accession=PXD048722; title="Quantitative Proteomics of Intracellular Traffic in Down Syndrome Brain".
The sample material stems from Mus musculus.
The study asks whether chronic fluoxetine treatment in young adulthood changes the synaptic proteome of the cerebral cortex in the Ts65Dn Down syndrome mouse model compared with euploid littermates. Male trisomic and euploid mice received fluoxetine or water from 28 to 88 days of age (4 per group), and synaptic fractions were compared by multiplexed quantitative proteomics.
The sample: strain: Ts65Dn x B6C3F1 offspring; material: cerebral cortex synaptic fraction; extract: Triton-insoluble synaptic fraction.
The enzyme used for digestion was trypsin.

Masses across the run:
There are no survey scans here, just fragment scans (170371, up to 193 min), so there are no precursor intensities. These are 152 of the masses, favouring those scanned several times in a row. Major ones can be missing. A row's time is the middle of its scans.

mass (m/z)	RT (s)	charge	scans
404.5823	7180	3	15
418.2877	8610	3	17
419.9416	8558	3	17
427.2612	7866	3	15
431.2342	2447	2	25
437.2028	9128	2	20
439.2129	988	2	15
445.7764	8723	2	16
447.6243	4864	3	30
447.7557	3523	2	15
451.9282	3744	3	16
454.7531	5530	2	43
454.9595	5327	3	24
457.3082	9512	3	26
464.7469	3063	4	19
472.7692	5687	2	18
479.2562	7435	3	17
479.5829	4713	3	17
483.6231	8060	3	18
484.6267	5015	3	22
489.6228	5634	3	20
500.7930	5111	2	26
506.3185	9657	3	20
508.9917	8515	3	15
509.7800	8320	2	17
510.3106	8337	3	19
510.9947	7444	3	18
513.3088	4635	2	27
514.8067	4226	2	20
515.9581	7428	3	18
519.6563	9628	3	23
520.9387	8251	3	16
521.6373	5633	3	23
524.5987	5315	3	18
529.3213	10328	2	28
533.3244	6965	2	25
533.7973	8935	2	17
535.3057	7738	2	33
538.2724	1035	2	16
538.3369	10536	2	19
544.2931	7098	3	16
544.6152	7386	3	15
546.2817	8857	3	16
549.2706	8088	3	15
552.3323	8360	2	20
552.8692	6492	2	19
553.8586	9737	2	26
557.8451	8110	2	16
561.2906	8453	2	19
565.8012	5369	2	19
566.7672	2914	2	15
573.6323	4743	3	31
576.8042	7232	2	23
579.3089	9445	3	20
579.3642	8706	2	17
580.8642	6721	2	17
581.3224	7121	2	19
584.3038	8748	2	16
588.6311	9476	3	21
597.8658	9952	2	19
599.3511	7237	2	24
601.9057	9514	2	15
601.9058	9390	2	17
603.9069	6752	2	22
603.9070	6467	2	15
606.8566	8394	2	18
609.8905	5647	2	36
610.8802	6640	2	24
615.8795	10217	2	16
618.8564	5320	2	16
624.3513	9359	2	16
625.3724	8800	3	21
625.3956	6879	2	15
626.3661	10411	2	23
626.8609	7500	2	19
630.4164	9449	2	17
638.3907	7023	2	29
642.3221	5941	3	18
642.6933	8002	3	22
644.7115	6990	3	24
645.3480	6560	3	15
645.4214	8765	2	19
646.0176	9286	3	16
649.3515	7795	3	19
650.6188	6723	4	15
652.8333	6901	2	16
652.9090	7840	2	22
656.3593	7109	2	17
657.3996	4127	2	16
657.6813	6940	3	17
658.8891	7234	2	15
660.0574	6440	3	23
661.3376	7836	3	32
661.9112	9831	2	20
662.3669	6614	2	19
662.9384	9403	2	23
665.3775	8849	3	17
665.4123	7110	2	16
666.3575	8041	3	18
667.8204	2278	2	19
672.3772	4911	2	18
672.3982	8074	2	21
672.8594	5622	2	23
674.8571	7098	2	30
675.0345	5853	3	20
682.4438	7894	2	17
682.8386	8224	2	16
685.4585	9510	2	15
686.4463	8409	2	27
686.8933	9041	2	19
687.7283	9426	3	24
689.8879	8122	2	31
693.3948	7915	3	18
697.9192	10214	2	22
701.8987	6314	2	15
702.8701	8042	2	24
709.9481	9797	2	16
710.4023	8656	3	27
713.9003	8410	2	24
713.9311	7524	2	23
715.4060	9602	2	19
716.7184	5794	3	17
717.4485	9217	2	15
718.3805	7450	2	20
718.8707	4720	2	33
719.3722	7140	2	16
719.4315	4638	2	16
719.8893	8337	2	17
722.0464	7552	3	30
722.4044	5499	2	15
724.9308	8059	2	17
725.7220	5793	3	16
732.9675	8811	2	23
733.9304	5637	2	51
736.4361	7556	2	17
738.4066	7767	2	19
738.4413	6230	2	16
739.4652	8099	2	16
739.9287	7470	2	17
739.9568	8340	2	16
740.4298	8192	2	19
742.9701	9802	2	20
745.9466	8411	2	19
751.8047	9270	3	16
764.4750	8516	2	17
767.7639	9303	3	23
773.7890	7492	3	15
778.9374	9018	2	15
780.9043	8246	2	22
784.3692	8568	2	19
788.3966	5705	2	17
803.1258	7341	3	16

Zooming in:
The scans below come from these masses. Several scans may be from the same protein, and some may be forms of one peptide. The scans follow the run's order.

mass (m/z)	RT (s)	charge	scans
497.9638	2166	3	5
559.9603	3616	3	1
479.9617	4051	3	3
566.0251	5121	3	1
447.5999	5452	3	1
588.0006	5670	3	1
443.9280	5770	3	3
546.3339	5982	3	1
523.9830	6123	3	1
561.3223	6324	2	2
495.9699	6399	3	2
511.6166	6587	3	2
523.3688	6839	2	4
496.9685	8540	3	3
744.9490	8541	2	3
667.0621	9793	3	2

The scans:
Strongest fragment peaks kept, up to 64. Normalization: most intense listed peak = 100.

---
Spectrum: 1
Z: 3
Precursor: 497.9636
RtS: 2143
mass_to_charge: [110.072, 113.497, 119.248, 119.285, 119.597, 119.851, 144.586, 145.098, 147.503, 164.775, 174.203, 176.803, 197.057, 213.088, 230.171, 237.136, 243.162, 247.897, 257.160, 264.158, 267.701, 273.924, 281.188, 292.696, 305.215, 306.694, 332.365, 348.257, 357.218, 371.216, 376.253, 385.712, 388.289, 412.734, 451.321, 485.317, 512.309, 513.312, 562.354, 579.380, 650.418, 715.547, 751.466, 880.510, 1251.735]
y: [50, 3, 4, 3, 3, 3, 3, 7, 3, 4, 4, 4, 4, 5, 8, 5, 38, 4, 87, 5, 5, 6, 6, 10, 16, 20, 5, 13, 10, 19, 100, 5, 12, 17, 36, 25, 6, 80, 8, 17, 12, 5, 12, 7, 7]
Ion assignments: y1+ at 451.321, y2+ at 579.380, y3+ at 650.418, y4+ at 751.466, y5+ at 880.510, b1+ at 376.253, b2+ at 513.312, b2++ at 257.160, b3++ at 306.694, b4++ at 371.216, y2-NH3+ at 562.354, b5-H2O++ at 412.734, a1+ at 348.257, a2+ at 485.317, internal-HV at 237.136, Imm-H at 110.072, whole tag at 305.215
Sequence: (tmtpro)-AHVETAQK(tmtpro)
How sure: 99%
Other candidates: nothing close
Source protein: Leucine-rich repeat-containing protein 57 (Lrrc57, Q9D1G5)

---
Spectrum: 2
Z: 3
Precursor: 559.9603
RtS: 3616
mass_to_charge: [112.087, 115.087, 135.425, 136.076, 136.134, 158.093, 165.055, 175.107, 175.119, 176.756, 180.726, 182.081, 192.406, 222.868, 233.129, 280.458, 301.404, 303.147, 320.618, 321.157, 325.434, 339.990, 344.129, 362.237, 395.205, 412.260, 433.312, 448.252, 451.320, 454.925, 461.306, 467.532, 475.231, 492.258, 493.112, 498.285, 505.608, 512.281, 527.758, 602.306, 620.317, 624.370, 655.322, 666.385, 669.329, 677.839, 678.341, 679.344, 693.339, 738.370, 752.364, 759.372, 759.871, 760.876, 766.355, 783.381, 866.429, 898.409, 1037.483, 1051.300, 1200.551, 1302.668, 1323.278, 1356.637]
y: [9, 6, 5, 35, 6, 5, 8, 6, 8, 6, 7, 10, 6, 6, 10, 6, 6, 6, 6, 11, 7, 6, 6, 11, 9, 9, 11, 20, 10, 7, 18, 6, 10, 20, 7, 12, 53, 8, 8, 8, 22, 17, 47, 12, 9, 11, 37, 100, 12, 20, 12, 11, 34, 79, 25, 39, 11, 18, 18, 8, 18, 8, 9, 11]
Ion assignments: y1+ at 182.081, y3+ at 395.205, y5+ at 655.322, y6+ at 783.381, y7+ at 898.409, y8++ at 527.758, b1+ at 362.237, b2+ at 461.306, b3+ at 624.370, b5++ at 448.252, b6++ at 512.281, y2-NH3+ at 321.157, y6-NH3+ at 766.355, y8-NH3+ at 1037.483, y9-NH3+ at 1200.551, a2+ at 433.312, Imm-R-NH3 at 112.087, Imm-Y at 136.076
Sequence: (tmtpro)-GVYRDQPYGRY
How sure: 90%
Other candidates: (tmtpro)-GVYRDQYPGRY - 5%
Source protein: KH domain-containing, RNA-binding, signal transduction-associated protein 3 (Khdrbs3, Q9R226)

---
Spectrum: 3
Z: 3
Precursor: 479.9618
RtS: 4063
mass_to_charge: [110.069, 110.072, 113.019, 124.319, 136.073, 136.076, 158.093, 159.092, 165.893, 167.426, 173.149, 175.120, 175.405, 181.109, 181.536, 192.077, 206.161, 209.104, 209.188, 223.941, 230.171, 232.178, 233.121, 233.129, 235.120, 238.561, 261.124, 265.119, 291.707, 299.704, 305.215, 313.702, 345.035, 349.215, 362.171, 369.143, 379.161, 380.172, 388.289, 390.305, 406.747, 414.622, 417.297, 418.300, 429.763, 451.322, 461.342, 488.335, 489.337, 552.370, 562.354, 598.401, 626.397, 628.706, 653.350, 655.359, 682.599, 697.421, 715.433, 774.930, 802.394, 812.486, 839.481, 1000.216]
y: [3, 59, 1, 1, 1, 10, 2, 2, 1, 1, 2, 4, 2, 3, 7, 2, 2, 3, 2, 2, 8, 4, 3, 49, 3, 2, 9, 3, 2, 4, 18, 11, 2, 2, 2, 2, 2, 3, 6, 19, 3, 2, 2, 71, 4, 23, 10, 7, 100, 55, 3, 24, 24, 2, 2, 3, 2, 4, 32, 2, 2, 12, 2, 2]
Ion assignments: y1+ at 451.322, y2+ at 552.370, y3+ at 715.433, y4+ at 812.486, y4++ at 406.747, b1+ at 418.300, b2+ at 489.337, b3+ at 626.397, b3++ at 313.702, y3-H2O+ at 697.421, y3-H2O++ at 349.215, a1+ at 390.305, a2+ at 461.342, a3+ at 598.401, internal-AH-CO at 181.109, internal-AH at 209.104, internal-PY-CO at 233.129, internal-HP at 235.120, internal-PY at 261.124, internal-YT at 265.119, internal-PYT at 362.171, Imm-H at 110.072, Imm-Y at 136.076, whole tag at 305.215
Sequence: (tmtpro)-LAHPYTK(tmtpro)
How sure: 90%
Other candidates: nothing close
Source protein: DENN domain-containing protein 1A (Dennd1a, Q8K382)

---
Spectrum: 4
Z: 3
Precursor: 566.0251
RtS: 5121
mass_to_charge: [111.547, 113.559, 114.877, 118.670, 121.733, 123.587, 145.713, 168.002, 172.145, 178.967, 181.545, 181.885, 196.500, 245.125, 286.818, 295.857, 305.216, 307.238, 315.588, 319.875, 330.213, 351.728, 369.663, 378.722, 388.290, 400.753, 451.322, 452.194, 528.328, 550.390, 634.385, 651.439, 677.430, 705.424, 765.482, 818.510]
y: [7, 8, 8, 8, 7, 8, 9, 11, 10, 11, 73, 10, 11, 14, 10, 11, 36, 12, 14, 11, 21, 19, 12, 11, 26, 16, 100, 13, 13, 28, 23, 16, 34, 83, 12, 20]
Ion assignments: y1+ at 451.322, y2+ at 550.390, y3+ at 651.439, y4+ at 765.482, b4+ at 634.385, b5+ at 705.424, b6+ at 818.510, b6-H2O++ at 400.753, a5+ at 677.430, whole tag at 305.216
Sequence: K(tmtpro)GSGAILNTVK(tmtpro)
How sure: 95%
Other candidates: nothing close
Source protein: DENN domain-containing protein 1A (Dennd1a, Q8K382)

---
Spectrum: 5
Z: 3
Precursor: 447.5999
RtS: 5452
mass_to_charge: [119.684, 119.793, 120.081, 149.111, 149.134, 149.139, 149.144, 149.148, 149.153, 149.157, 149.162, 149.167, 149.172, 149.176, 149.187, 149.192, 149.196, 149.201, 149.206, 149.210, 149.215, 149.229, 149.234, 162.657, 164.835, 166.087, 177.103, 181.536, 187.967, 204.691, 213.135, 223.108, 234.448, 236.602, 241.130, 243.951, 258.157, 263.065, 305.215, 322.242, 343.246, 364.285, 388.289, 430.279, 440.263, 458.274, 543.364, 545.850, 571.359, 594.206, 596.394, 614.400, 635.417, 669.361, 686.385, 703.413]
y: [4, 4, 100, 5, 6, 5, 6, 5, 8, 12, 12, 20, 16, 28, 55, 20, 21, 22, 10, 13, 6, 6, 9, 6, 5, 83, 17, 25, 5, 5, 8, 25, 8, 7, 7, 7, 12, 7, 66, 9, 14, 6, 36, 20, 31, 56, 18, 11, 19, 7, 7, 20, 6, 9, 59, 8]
Ion assignments: y1+ at 166.087, y2+ at 223.108, b2+ at 258.157, b4+ at 458.274, b5+ at 571.359, b6+ at 686.385, b2-NH3+ at 241.130, b4-H2O+ at 440.263, b6-NH3+ at 669.361, a3+ at 343.246, a4+ at 430.279, a5+ at 543.364, Imm-F at 120.081, whole tag at 305.215
Sequence: RTLSIDK(tmtpro)GF
How sure: 99%
Other candidates: nothing close
Source protein: ATP-dependent 6-phosphofructokinase, liver type (Pfkl, P12382)

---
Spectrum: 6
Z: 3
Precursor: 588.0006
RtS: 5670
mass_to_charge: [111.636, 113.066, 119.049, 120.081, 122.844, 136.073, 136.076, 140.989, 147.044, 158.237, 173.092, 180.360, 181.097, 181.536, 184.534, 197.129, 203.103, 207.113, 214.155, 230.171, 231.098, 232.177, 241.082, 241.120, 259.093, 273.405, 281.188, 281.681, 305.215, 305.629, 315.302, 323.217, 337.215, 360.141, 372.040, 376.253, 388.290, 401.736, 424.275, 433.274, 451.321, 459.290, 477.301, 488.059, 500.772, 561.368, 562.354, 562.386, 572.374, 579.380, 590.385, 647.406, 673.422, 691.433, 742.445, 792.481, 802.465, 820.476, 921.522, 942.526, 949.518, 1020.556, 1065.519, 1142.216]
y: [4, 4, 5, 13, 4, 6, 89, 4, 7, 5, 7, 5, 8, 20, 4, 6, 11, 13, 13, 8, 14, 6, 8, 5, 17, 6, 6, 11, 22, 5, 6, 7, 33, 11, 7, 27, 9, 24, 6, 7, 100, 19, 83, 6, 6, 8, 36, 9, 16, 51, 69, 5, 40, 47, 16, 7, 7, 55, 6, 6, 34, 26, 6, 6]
Ion assignments: y1+ at 451.321, y2+ at 579.380, y3+ at 742.445, y5+ at 942.526, b1+ at 376.253, b2+ at 477.301, b3+ at 590.385, b4+ at 691.433, b5+ at 820.476, b6+ at 949.518, b7+ at 1020.556, y2-H2O+ at 561.368, y2-NH3+ at 562.354, y2-NH3++ at 281.681, b2-H2O+ at 459.290, b3-H2O+ at 572.374, b4-H2O+ at 673.422, b5-H2O+ at 802.465, a3+ at 562.386, a5+ at 792.481, a6+ at 921.522, internal-TE-CO at 203.103, internal-TE at 231.098, internal-EE-H2O at 241.082, internal-EE at 259.093, internal-TEE at 360.141, Imm-Y at 136.076, whole tag at 305.215
Sequence: (tmtpro)-ATITEEAYQK(tmtpro)
How sure: 99%
Other candidates: nothing close
Source protein: 3',5'-cyclic-AMP phosphodiesterase 4D (Pde4d, Q01063)

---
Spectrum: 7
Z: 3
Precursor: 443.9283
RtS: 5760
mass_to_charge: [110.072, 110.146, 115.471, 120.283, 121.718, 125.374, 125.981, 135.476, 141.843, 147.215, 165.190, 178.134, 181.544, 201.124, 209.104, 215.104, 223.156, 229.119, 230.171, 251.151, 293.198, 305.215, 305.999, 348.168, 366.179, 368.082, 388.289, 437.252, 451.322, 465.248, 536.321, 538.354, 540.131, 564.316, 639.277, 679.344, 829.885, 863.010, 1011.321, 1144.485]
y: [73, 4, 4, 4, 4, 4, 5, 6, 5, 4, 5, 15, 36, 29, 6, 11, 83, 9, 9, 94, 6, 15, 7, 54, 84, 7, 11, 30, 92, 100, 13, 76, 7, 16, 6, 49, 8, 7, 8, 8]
Ion assignments: y1+ at 451.322, y2+ at 538.354, b2+ at 251.151, b3+ at 366.179, b4+ at 465.248, b5+ at 564.316, b6+ at 679.344, b3-H2O+ at 348.168, a2+ at 223.156, a4+ at 437.252, a5+ at 536.321, internal-LS at 201.124, internal-DV at 215.104, internal-LD at 229.119, Imm-H at 110.072, whole tag at 305.215
Sequence: HLDVVDLSK(tmtpro)
How sure: 99%
Other candidates: nothing close
Source protein: Leucine-rich repeat-containing protein 57 (Lrrc57, Q9D1G5)

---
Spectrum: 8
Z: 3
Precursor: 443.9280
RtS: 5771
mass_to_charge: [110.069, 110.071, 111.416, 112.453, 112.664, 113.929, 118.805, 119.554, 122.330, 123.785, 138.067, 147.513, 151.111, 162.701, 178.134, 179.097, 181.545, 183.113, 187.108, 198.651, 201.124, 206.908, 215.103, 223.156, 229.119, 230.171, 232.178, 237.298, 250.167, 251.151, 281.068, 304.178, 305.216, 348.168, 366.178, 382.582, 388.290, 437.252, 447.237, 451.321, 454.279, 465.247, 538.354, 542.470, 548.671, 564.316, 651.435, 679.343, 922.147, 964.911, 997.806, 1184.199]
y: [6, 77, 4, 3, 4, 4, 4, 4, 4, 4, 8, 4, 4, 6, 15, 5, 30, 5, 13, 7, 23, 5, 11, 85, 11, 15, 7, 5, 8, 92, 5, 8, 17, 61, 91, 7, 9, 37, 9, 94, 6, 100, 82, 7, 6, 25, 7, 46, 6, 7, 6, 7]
The same precursor as scan 7 and at about the same time. Recurring here: that scan's b2+, b3+, b4+, b5+, b6+, y1+ and y2+.
Ion assignments: y1+ at 451.321, y2+ at 538.354, y3+ at 651.435, b2+ at 251.151, b3+ at 366.178, b4+ at 465.247, b5+ at 564.316, b6+ at 679.343, b3-H2O+ at 348.168, b4-H2O+ at 447.237, a2+ at 223.156, a4+ at 437.252, internal-LS-H2O at 183.113, internal-DV-CO at 187.108, internal-LS at 201.124, internal-DV at 215.103, internal-LD at 229.119, Imm-H at 110.071, whole tag at 305.216
Sequence: HLDVVDLSK(tmtpro)
How sure: 99%
Other candidates: nothing close
Source protein: Leucine-rich repeat-containing protein 57 (Lrrc57, Q9D1G5)

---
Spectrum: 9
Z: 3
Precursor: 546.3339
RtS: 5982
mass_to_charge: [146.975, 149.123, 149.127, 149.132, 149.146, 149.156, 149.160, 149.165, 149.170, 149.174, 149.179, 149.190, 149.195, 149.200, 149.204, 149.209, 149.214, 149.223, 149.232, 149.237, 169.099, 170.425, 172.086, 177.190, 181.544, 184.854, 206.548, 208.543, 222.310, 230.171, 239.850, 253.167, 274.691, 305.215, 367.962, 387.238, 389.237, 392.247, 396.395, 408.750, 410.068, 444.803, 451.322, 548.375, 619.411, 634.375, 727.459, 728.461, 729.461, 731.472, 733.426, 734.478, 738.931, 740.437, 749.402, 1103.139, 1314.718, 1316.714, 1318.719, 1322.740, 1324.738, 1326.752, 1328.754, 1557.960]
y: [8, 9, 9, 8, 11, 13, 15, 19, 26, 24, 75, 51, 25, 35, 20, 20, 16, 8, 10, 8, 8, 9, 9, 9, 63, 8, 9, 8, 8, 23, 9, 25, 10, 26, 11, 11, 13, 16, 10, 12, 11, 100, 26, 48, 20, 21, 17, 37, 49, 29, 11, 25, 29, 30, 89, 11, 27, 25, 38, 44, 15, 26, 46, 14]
Ion assignments: y1+ at 451.322, y2+ at 548.375, y2++ at 274.691, y3+ at 619.411, y5++ at 444.803, b1+ at 392.247, b3+ at 634.375, b4+ at 749.402, whole tag at 305.215
Sequence: (tmtpro)-SLEDLRAPK(tmtpro)
How sure: 99%
Other candidates: nothing close
Source protein: DENN domain-containing protein 1A (Dennd1a, Q8K382)

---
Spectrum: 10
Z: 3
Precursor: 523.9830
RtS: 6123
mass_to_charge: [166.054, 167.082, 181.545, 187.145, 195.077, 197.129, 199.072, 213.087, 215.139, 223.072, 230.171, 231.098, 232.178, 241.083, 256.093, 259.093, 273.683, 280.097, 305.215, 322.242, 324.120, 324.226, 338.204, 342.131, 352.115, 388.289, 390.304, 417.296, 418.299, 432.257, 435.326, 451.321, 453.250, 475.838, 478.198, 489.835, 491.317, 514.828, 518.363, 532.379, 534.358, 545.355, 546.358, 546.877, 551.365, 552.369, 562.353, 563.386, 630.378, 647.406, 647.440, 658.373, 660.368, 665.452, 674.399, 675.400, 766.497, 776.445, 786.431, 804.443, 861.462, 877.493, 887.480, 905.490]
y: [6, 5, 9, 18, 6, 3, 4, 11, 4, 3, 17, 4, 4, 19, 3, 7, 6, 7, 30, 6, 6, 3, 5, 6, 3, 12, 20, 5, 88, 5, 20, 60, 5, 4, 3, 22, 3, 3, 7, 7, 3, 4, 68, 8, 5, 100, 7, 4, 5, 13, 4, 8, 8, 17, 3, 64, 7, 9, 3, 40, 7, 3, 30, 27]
Ion assignments: y1+ at 451.321, y2+ at 552.369, y3+ at 665.452, y4+ at 766.497, b1+ at 418.299, b2+ at 546.358, b3+ at 675.400, b4+ at 804.443, b5+ at 905.490, y2-H2O+ at 534.358, y3-H2O+ at 647.440, y3-H2O++ at 324.226, b3-NH3+ at 658.373, b4-H2O+ at 786.431, b5-H2O+ at 887.480, a1+ at 390.304, a2+ at 518.363, a3+ at 647.406, a4+ at 776.445, a5+ at 877.493, internal-TL-CO at 187.145, internal-TL-H2O at 197.129, internal-ET-H2O at 213.087, internal-TL at 215.139, internal-ET at 231.098, internal-EE-H2O at 241.083, internal-EE at 259.093, whole tag at 305.215
Sequence: (tmtpro)-LQEETLTK(tmtpro)
How sure: 99%
Other candidates: nothing close
Source protein: KH domain-containing, RNA-binding, signal transduction-associated protein 3 (Khdrbs3, Q9R226)

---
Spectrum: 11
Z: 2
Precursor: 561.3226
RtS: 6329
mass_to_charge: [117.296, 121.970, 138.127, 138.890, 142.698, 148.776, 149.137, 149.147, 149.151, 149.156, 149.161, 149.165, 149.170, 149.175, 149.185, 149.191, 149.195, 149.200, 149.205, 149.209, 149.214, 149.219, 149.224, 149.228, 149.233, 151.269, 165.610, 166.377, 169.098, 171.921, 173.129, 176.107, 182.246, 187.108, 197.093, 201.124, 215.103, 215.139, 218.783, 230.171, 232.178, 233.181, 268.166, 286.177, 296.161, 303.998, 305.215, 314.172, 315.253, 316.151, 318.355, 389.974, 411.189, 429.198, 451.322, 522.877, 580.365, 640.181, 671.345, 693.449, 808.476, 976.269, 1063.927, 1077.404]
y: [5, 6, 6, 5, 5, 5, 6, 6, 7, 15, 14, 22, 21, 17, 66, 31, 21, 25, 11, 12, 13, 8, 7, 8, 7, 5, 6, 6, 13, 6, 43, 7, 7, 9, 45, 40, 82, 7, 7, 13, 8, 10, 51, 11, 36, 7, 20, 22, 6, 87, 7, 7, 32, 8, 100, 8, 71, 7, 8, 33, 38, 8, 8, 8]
Ion assignments: y1+ at 451.322, y2+ at 580.365, y3+ at 693.449, y4+ at 808.476, b2+ at 215.103, b3+ at 314.172, b4+ at 429.198, b2-H2O+ at 197.093, b3-H2O+ at 296.161, b4-H2O+ at 411.189, a2+ at 187.108, a3+ at 286.177, internal-TVD at 316.151, whole tag at 305.215
Sequence: (ac)-ATVDLEK(tmtpro)
How sure: 99%
Other candidates: nothing close
Source protein: ATP-dependent 6-phosphofructokinase, liver type (Pfkl, P12382)

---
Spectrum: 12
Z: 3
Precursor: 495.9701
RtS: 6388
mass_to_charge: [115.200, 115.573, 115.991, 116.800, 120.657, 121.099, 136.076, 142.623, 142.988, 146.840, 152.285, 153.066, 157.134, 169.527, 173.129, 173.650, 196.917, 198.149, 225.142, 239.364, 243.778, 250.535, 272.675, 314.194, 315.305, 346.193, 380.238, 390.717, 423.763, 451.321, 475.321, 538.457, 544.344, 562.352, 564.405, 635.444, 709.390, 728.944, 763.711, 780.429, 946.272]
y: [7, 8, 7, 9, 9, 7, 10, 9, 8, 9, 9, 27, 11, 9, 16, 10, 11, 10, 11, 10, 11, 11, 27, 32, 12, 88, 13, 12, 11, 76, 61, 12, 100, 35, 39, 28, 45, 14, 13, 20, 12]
Ion assignments: y1+ at 451.321, y2+ at 564.405, y3+ at 635.444, b2+ at 475.321, b3+ at 562.352, b4+ at 709.390, b5+ at 780.429, b3-H2O+ at 544.344
Sequence: (tmtpro)-GLSM(ox)AAALK(tmtpro)
How sure: 99%
Other candidates: nothing close
Source protein: DENN domain-containing protein 1A (Dennd1a, Q8K382)

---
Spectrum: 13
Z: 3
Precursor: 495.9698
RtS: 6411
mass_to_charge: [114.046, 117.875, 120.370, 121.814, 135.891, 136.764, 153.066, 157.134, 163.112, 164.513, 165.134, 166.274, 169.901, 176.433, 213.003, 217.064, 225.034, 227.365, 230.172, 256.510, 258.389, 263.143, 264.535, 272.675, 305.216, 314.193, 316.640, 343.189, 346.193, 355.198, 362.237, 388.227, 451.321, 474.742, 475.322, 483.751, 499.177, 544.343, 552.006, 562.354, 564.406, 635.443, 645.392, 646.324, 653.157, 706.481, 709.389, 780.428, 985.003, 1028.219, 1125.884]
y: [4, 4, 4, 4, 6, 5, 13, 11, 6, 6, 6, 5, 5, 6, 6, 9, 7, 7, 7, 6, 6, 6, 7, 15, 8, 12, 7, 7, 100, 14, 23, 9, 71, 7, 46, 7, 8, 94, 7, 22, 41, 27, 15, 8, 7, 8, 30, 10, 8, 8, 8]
The same precursor as scan 12 and at about the same time. Recurring here: scan 12's b2+, b3+, b4+, b5+, y1+, y2+ and y3+.
Ion assignments: y1+ at 451.321, y2+ at 564.406, y3+ at 635.443, y4+ at 706.481, b1+ at 362.237, b2+ at 475.322, b3+ at 562.354, b4+ at 709.389, b5+ at 780.428, b3-H2O+ at 544.343, b4-CH4SO+ at 645.392, whole tag at 305.216
Sequence: (tmtpro)-GLSM(ox)AAALK(tmtpro)
How sure: 99%
Other candidates: nothing close
Source protein: DENN domain-containing protein 1A (Dennd1a, Q8K382)

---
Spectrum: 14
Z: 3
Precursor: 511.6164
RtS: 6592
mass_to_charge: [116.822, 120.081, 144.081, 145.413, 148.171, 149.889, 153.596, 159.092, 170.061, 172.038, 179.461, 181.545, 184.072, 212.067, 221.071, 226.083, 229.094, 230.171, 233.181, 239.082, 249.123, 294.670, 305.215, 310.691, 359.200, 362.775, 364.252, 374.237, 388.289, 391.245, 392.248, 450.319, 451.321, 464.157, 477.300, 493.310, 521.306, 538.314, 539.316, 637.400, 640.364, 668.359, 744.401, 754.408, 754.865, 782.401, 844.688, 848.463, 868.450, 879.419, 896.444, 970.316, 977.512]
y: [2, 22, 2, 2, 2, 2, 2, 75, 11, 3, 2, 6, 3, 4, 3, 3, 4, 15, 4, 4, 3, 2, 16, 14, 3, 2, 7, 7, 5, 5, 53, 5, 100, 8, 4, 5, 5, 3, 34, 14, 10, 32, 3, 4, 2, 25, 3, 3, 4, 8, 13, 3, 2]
Ion assignments: y1+ at 451.321, y2+ at 637.400, b1+ at 392.248, b2+ at 539.316, b3+ at 668.359, b4+ at 782.401, b5+ at 896.444, y2-NH3++ at 310.691, y4-NH3+ at 848.463, y5-NH3+ at 977.512, b2-H2O+ at 521.306, b5-NH3+ at 879.419, a1+ at 364.252, a3+ at 640.364, a4+ at 754.408, a5+ at 868.450, internal-NN at 229.094, Imm-F at 120.081, Imm-W at 159.092, whole tag at 305.215
Sequence: (tmtpro)-SFENNWK(tmtpro)
How sure: 99%
Other candidates: nothing close
Source protein: ATP-dependent 6-phosphofructokinase, liver type (Pfkl, P12382)

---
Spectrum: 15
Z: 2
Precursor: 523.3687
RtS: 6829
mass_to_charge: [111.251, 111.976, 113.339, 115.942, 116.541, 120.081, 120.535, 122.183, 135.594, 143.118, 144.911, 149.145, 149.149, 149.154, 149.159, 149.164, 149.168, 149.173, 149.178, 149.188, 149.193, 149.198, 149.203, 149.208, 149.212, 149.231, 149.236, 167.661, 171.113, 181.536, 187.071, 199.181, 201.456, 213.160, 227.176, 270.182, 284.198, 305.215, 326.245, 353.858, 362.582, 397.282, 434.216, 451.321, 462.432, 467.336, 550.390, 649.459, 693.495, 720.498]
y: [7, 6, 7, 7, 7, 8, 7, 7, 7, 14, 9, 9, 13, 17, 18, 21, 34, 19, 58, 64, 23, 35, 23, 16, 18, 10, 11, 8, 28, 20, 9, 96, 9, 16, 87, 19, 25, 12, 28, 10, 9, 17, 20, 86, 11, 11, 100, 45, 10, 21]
Ion assignments: y1+ at 451.321, y2+ at 550.390, y3+ at 649.459, y4+ at 720.498, b2+ at 227.176, b3+ at 326.245, b4+ at 397.282, a2+ at 199.181, internal-VA-CO at 143.118, internal-VA at 171.113, internal-LV at 213.160, internal-VAV at 270.182, internal-LVA at 284.198, whole tag at 305.215
Sequence: ILVAVVK(tmtpro)
How sure: 95%
Other candidates: nothing close
Source protein: 26S proteasome non-ATPase regulatory subunit 12 (Psmd12, Q9D8W5) (or a close relative)

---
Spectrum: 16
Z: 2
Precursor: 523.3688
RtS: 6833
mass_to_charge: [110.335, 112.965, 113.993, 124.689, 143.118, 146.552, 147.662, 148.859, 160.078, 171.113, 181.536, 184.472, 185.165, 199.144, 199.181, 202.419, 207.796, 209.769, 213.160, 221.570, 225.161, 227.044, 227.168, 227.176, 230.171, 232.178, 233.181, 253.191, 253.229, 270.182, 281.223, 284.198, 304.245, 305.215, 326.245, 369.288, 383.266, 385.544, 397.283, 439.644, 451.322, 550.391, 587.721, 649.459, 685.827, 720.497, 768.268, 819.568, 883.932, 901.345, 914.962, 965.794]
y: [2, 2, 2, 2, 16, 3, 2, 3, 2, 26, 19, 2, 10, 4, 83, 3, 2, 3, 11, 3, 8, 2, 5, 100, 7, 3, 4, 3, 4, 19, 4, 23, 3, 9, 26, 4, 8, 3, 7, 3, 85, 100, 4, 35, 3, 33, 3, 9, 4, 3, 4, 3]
Same precursor as scan 15 and at about the same time. The peaks in common include scan 15's b2+, b3+, b4+, y1+, y2+, y3+ and y4+.
Ion assignments: y1+ at 451.322, y2+ at 550.391, y3+ at 649.459, y4+ at 720.497, y5+ at 819.568, b2+ at 227.176, b3+ at 326.245, b4+ at 397.283, a2+ at 199.181, a4+ at 369.288, internal-VA-CO at 143.118, internal-VA at 171.113, internal-LV-CO at 185.165, internal-VV at 199.144, internal-LV at 213.160, internal-VAV at 270.182, internal-LVA at 284.198, internal-LVAV at 383.266, whole tag at 305.215
Sequence: ILVAVVK(tmtpro)
How sure: 95%
Other candidates: nothing close
Source protein: 26S proteasome non-ATPase regulatory subunit 12 (Psmd12, Q9D8W5) (or a close relative)

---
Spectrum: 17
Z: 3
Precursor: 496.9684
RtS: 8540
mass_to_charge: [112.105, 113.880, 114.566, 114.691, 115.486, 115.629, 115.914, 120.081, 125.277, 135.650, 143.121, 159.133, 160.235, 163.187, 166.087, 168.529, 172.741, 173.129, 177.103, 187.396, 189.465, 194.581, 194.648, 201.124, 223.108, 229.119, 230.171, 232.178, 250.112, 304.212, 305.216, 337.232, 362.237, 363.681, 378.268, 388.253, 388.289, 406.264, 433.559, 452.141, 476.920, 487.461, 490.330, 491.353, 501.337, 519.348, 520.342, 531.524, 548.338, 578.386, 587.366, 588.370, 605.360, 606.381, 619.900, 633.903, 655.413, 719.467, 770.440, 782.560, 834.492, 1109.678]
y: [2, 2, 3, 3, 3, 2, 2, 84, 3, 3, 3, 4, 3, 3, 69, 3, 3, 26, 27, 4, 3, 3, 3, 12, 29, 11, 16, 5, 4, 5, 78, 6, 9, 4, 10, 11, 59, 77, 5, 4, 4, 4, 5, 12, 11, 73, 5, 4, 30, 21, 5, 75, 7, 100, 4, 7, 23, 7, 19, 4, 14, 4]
Relative to scan 5, this peptide measures about 148.11 Da heavier. The peaks in common include scan 5's y1+ and y2+. Moved by the same mass: scan 5's b2+ to 406.264 (b1+ here), b4+ to 606.381 (b3+ here), b5+ to 719.467 (b4+ here), b6+ to 834.492 (b5+ here).
Ion assignments: y1+ at 166.087, y2+ at 223.108, y3+ at 655.413, y4+ at 770.440, b1+ at 406.264, b2+ at 519.348, b3+ at 606.381, b4+ at 719.467, b5+ at 834.492, b6++ at 633.903, b2-H2O+ at 501.337, b3-H2O+ at 588.370, a1+ at 378.268, a2+ at 491.353, a3+ at 578.386, internal-LS-CO at 173.129, internal-LS at 201.124, internal-ID at 229.119, internal-K(tmtpro)G at 490.330, internal-DK(tmtpro)-CO at 520.342, internal-DK(tmtpro) at 548.338, internal-DK(tmtpro)G at 605.360, Imm-F at 120.081, whole tag at 305.216
Sequence: (tmtpro)-TLSIDK(tmtpro)GF
How sure: 99%
Other candidates: nothing close
Source protein: ATP-dependent 6-phosphofructokinase, liver type (Pfkl, P12382)

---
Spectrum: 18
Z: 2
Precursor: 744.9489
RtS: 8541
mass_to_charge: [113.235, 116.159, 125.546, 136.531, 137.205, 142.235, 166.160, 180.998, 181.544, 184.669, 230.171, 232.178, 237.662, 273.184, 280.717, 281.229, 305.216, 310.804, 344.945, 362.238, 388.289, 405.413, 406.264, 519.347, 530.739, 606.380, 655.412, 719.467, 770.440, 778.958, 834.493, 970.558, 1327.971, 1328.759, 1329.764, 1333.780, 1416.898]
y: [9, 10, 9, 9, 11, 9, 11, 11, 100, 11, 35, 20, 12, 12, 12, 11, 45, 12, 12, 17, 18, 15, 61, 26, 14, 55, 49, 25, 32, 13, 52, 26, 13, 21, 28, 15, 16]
Same neutral mass as scan 17, in a different charge state and at about the same time. The peaks in common include that scan's b1+, b2+, b3+, b4+, b5+, y3+ and y4+.
Ion assignments: y3+ at 655.412, y4+ at 770.440, y6+ at 970.558, b1+ at 406.264, b2+ at 519.347, b3+ at 606.380, b4+ at 719.467, b5+ at 834.493, whole tag at 305.216
Sequence: (tmtpro)-TLSIDK(tmtpro)GF
How sure: 99%
Other candidates: nothing close
Source protein: ATP-dependent 6-phosphofructokinase, liver type (Pfkl, P12382)

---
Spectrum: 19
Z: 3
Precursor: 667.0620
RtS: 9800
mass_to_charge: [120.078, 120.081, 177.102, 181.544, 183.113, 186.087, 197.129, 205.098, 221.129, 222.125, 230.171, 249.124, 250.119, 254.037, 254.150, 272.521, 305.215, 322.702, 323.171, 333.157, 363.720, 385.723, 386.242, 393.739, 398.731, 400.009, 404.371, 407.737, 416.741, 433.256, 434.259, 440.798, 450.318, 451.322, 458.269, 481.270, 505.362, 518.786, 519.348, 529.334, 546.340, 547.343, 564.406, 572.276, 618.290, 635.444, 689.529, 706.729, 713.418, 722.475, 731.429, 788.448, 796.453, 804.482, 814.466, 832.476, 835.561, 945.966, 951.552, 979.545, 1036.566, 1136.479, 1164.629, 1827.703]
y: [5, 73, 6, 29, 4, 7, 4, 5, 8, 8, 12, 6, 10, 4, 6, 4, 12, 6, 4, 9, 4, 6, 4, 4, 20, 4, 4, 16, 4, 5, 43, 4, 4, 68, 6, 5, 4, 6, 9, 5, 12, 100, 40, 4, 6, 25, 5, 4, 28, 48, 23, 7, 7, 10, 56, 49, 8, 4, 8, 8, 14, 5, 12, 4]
Ion assignments: y1+ at 451.322, y2+ at 564.406, y3+ at 635.444, y4+ at 722.475, y5+ at 835.561, b1+ at 434.259, b2+ at 547.343, b4+ at 731.429, b5+ at 832.476, b6+ at 979.545, b7+ at 1036.566, b8+ at 1164.629, b2-H2O+ at 529.334, b4-H2O+ at 713.418, b5-H2O+ at 814.466, a2+ at 519.348, a5+ at 804.482, a6+ at 951.552, internal-FG-CO at 177.102, internal-GQ at 186.087, internal-FG at 205.098, internal-TF-CO at 221.129, internal-TF at 249.124, internal-FGQ at 333.157, internal-PSTFGQ at 618.290, Imm-F at 120.081, whole tag at 305.215
Sequence: (tmtpro)-ELPSTFGQLSALK(tmtpro)
How sure: 99%
Other candidates: nothing close
Source protein: Leucine-rich repeat-containing protein 57 (Lrrc57, Q9D1G5)

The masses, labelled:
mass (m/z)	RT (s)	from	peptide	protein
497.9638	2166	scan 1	(tmtpro)-AHVETAQK(tmtpro)	Lrrc57
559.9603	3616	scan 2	(tmtpro)-GVYRDQPYGRY	Khdrbs3
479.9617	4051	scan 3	(tmtpro)-LAHPYTK(tmtpro)	Dennd1a
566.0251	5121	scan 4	K(tmtpro)GSGAILNTVK(tmtpro)	Dennd1a
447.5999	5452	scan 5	RTLSIDK(tmtpro)GF	Pfkl
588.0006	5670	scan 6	(tmtpro)-ATITEEAYQK(tmtpro)	Pde4d
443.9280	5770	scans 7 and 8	HLDVVDLSK(tmtpro)	Lrrc57
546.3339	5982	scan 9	(tmtpro)-SLEDLRAPK(tmtpro)	Dennd1a
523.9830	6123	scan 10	(tmtpro)-LQEETLTK(tmtpro)	Khdrbs3
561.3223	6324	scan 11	(ac)-ATVDLEK(tmtpro)	Pfkl
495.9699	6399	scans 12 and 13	(tmtpro)-GLSM(ox)AAALK(tmtpro)	Dennd1a
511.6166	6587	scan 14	(tmtpro)-SFENNWK(tmtpro)	Pfkl
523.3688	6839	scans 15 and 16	ILVAVVK(tmtpro)	Psmd12 (or a close relative)
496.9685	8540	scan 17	(tmtpro)-TLSIDK(tmtpro)GF	Pfkl
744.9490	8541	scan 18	(tmtpro)-TLSIDK(tmtpro)GF	Pfkl
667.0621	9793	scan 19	(tmtpro)-ELPSTFGQLSALK(tmtpro)	Lrrc57

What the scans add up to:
- Scans 1, 7, 8 and 19: 3 peptides of Leucine-rich repeat-containing protein 57 (Lrrc57, Q9D1G5). These scans cover residues 8-15, 99-111 and 132-140 of its 239 residues.
- Scans 2 and 10: 2 peptides of KH domain-containing, RNA-binding, signal transduction-associated protein 3 (Khdrbs3, Q9R226). These scans cover residues 87-94 and 336-346 of its 346 residues.
- Scans 3, 4, 9, 12 and 13: 4 peptides of DENN domain-containing protein 1A (Dennd1a, Q8K382). These scans cover residues 410-420, 592-600 and 622-637 of its 1016 residues.
- Scans 5, 11, 14, 17 and 18: 4 peptides of ATP-dependent 6-phosphofructokinase, liver type (Pfkl, P12382). These scans cover residues 2-8, 377-383 and 772-780 of its 780 residues.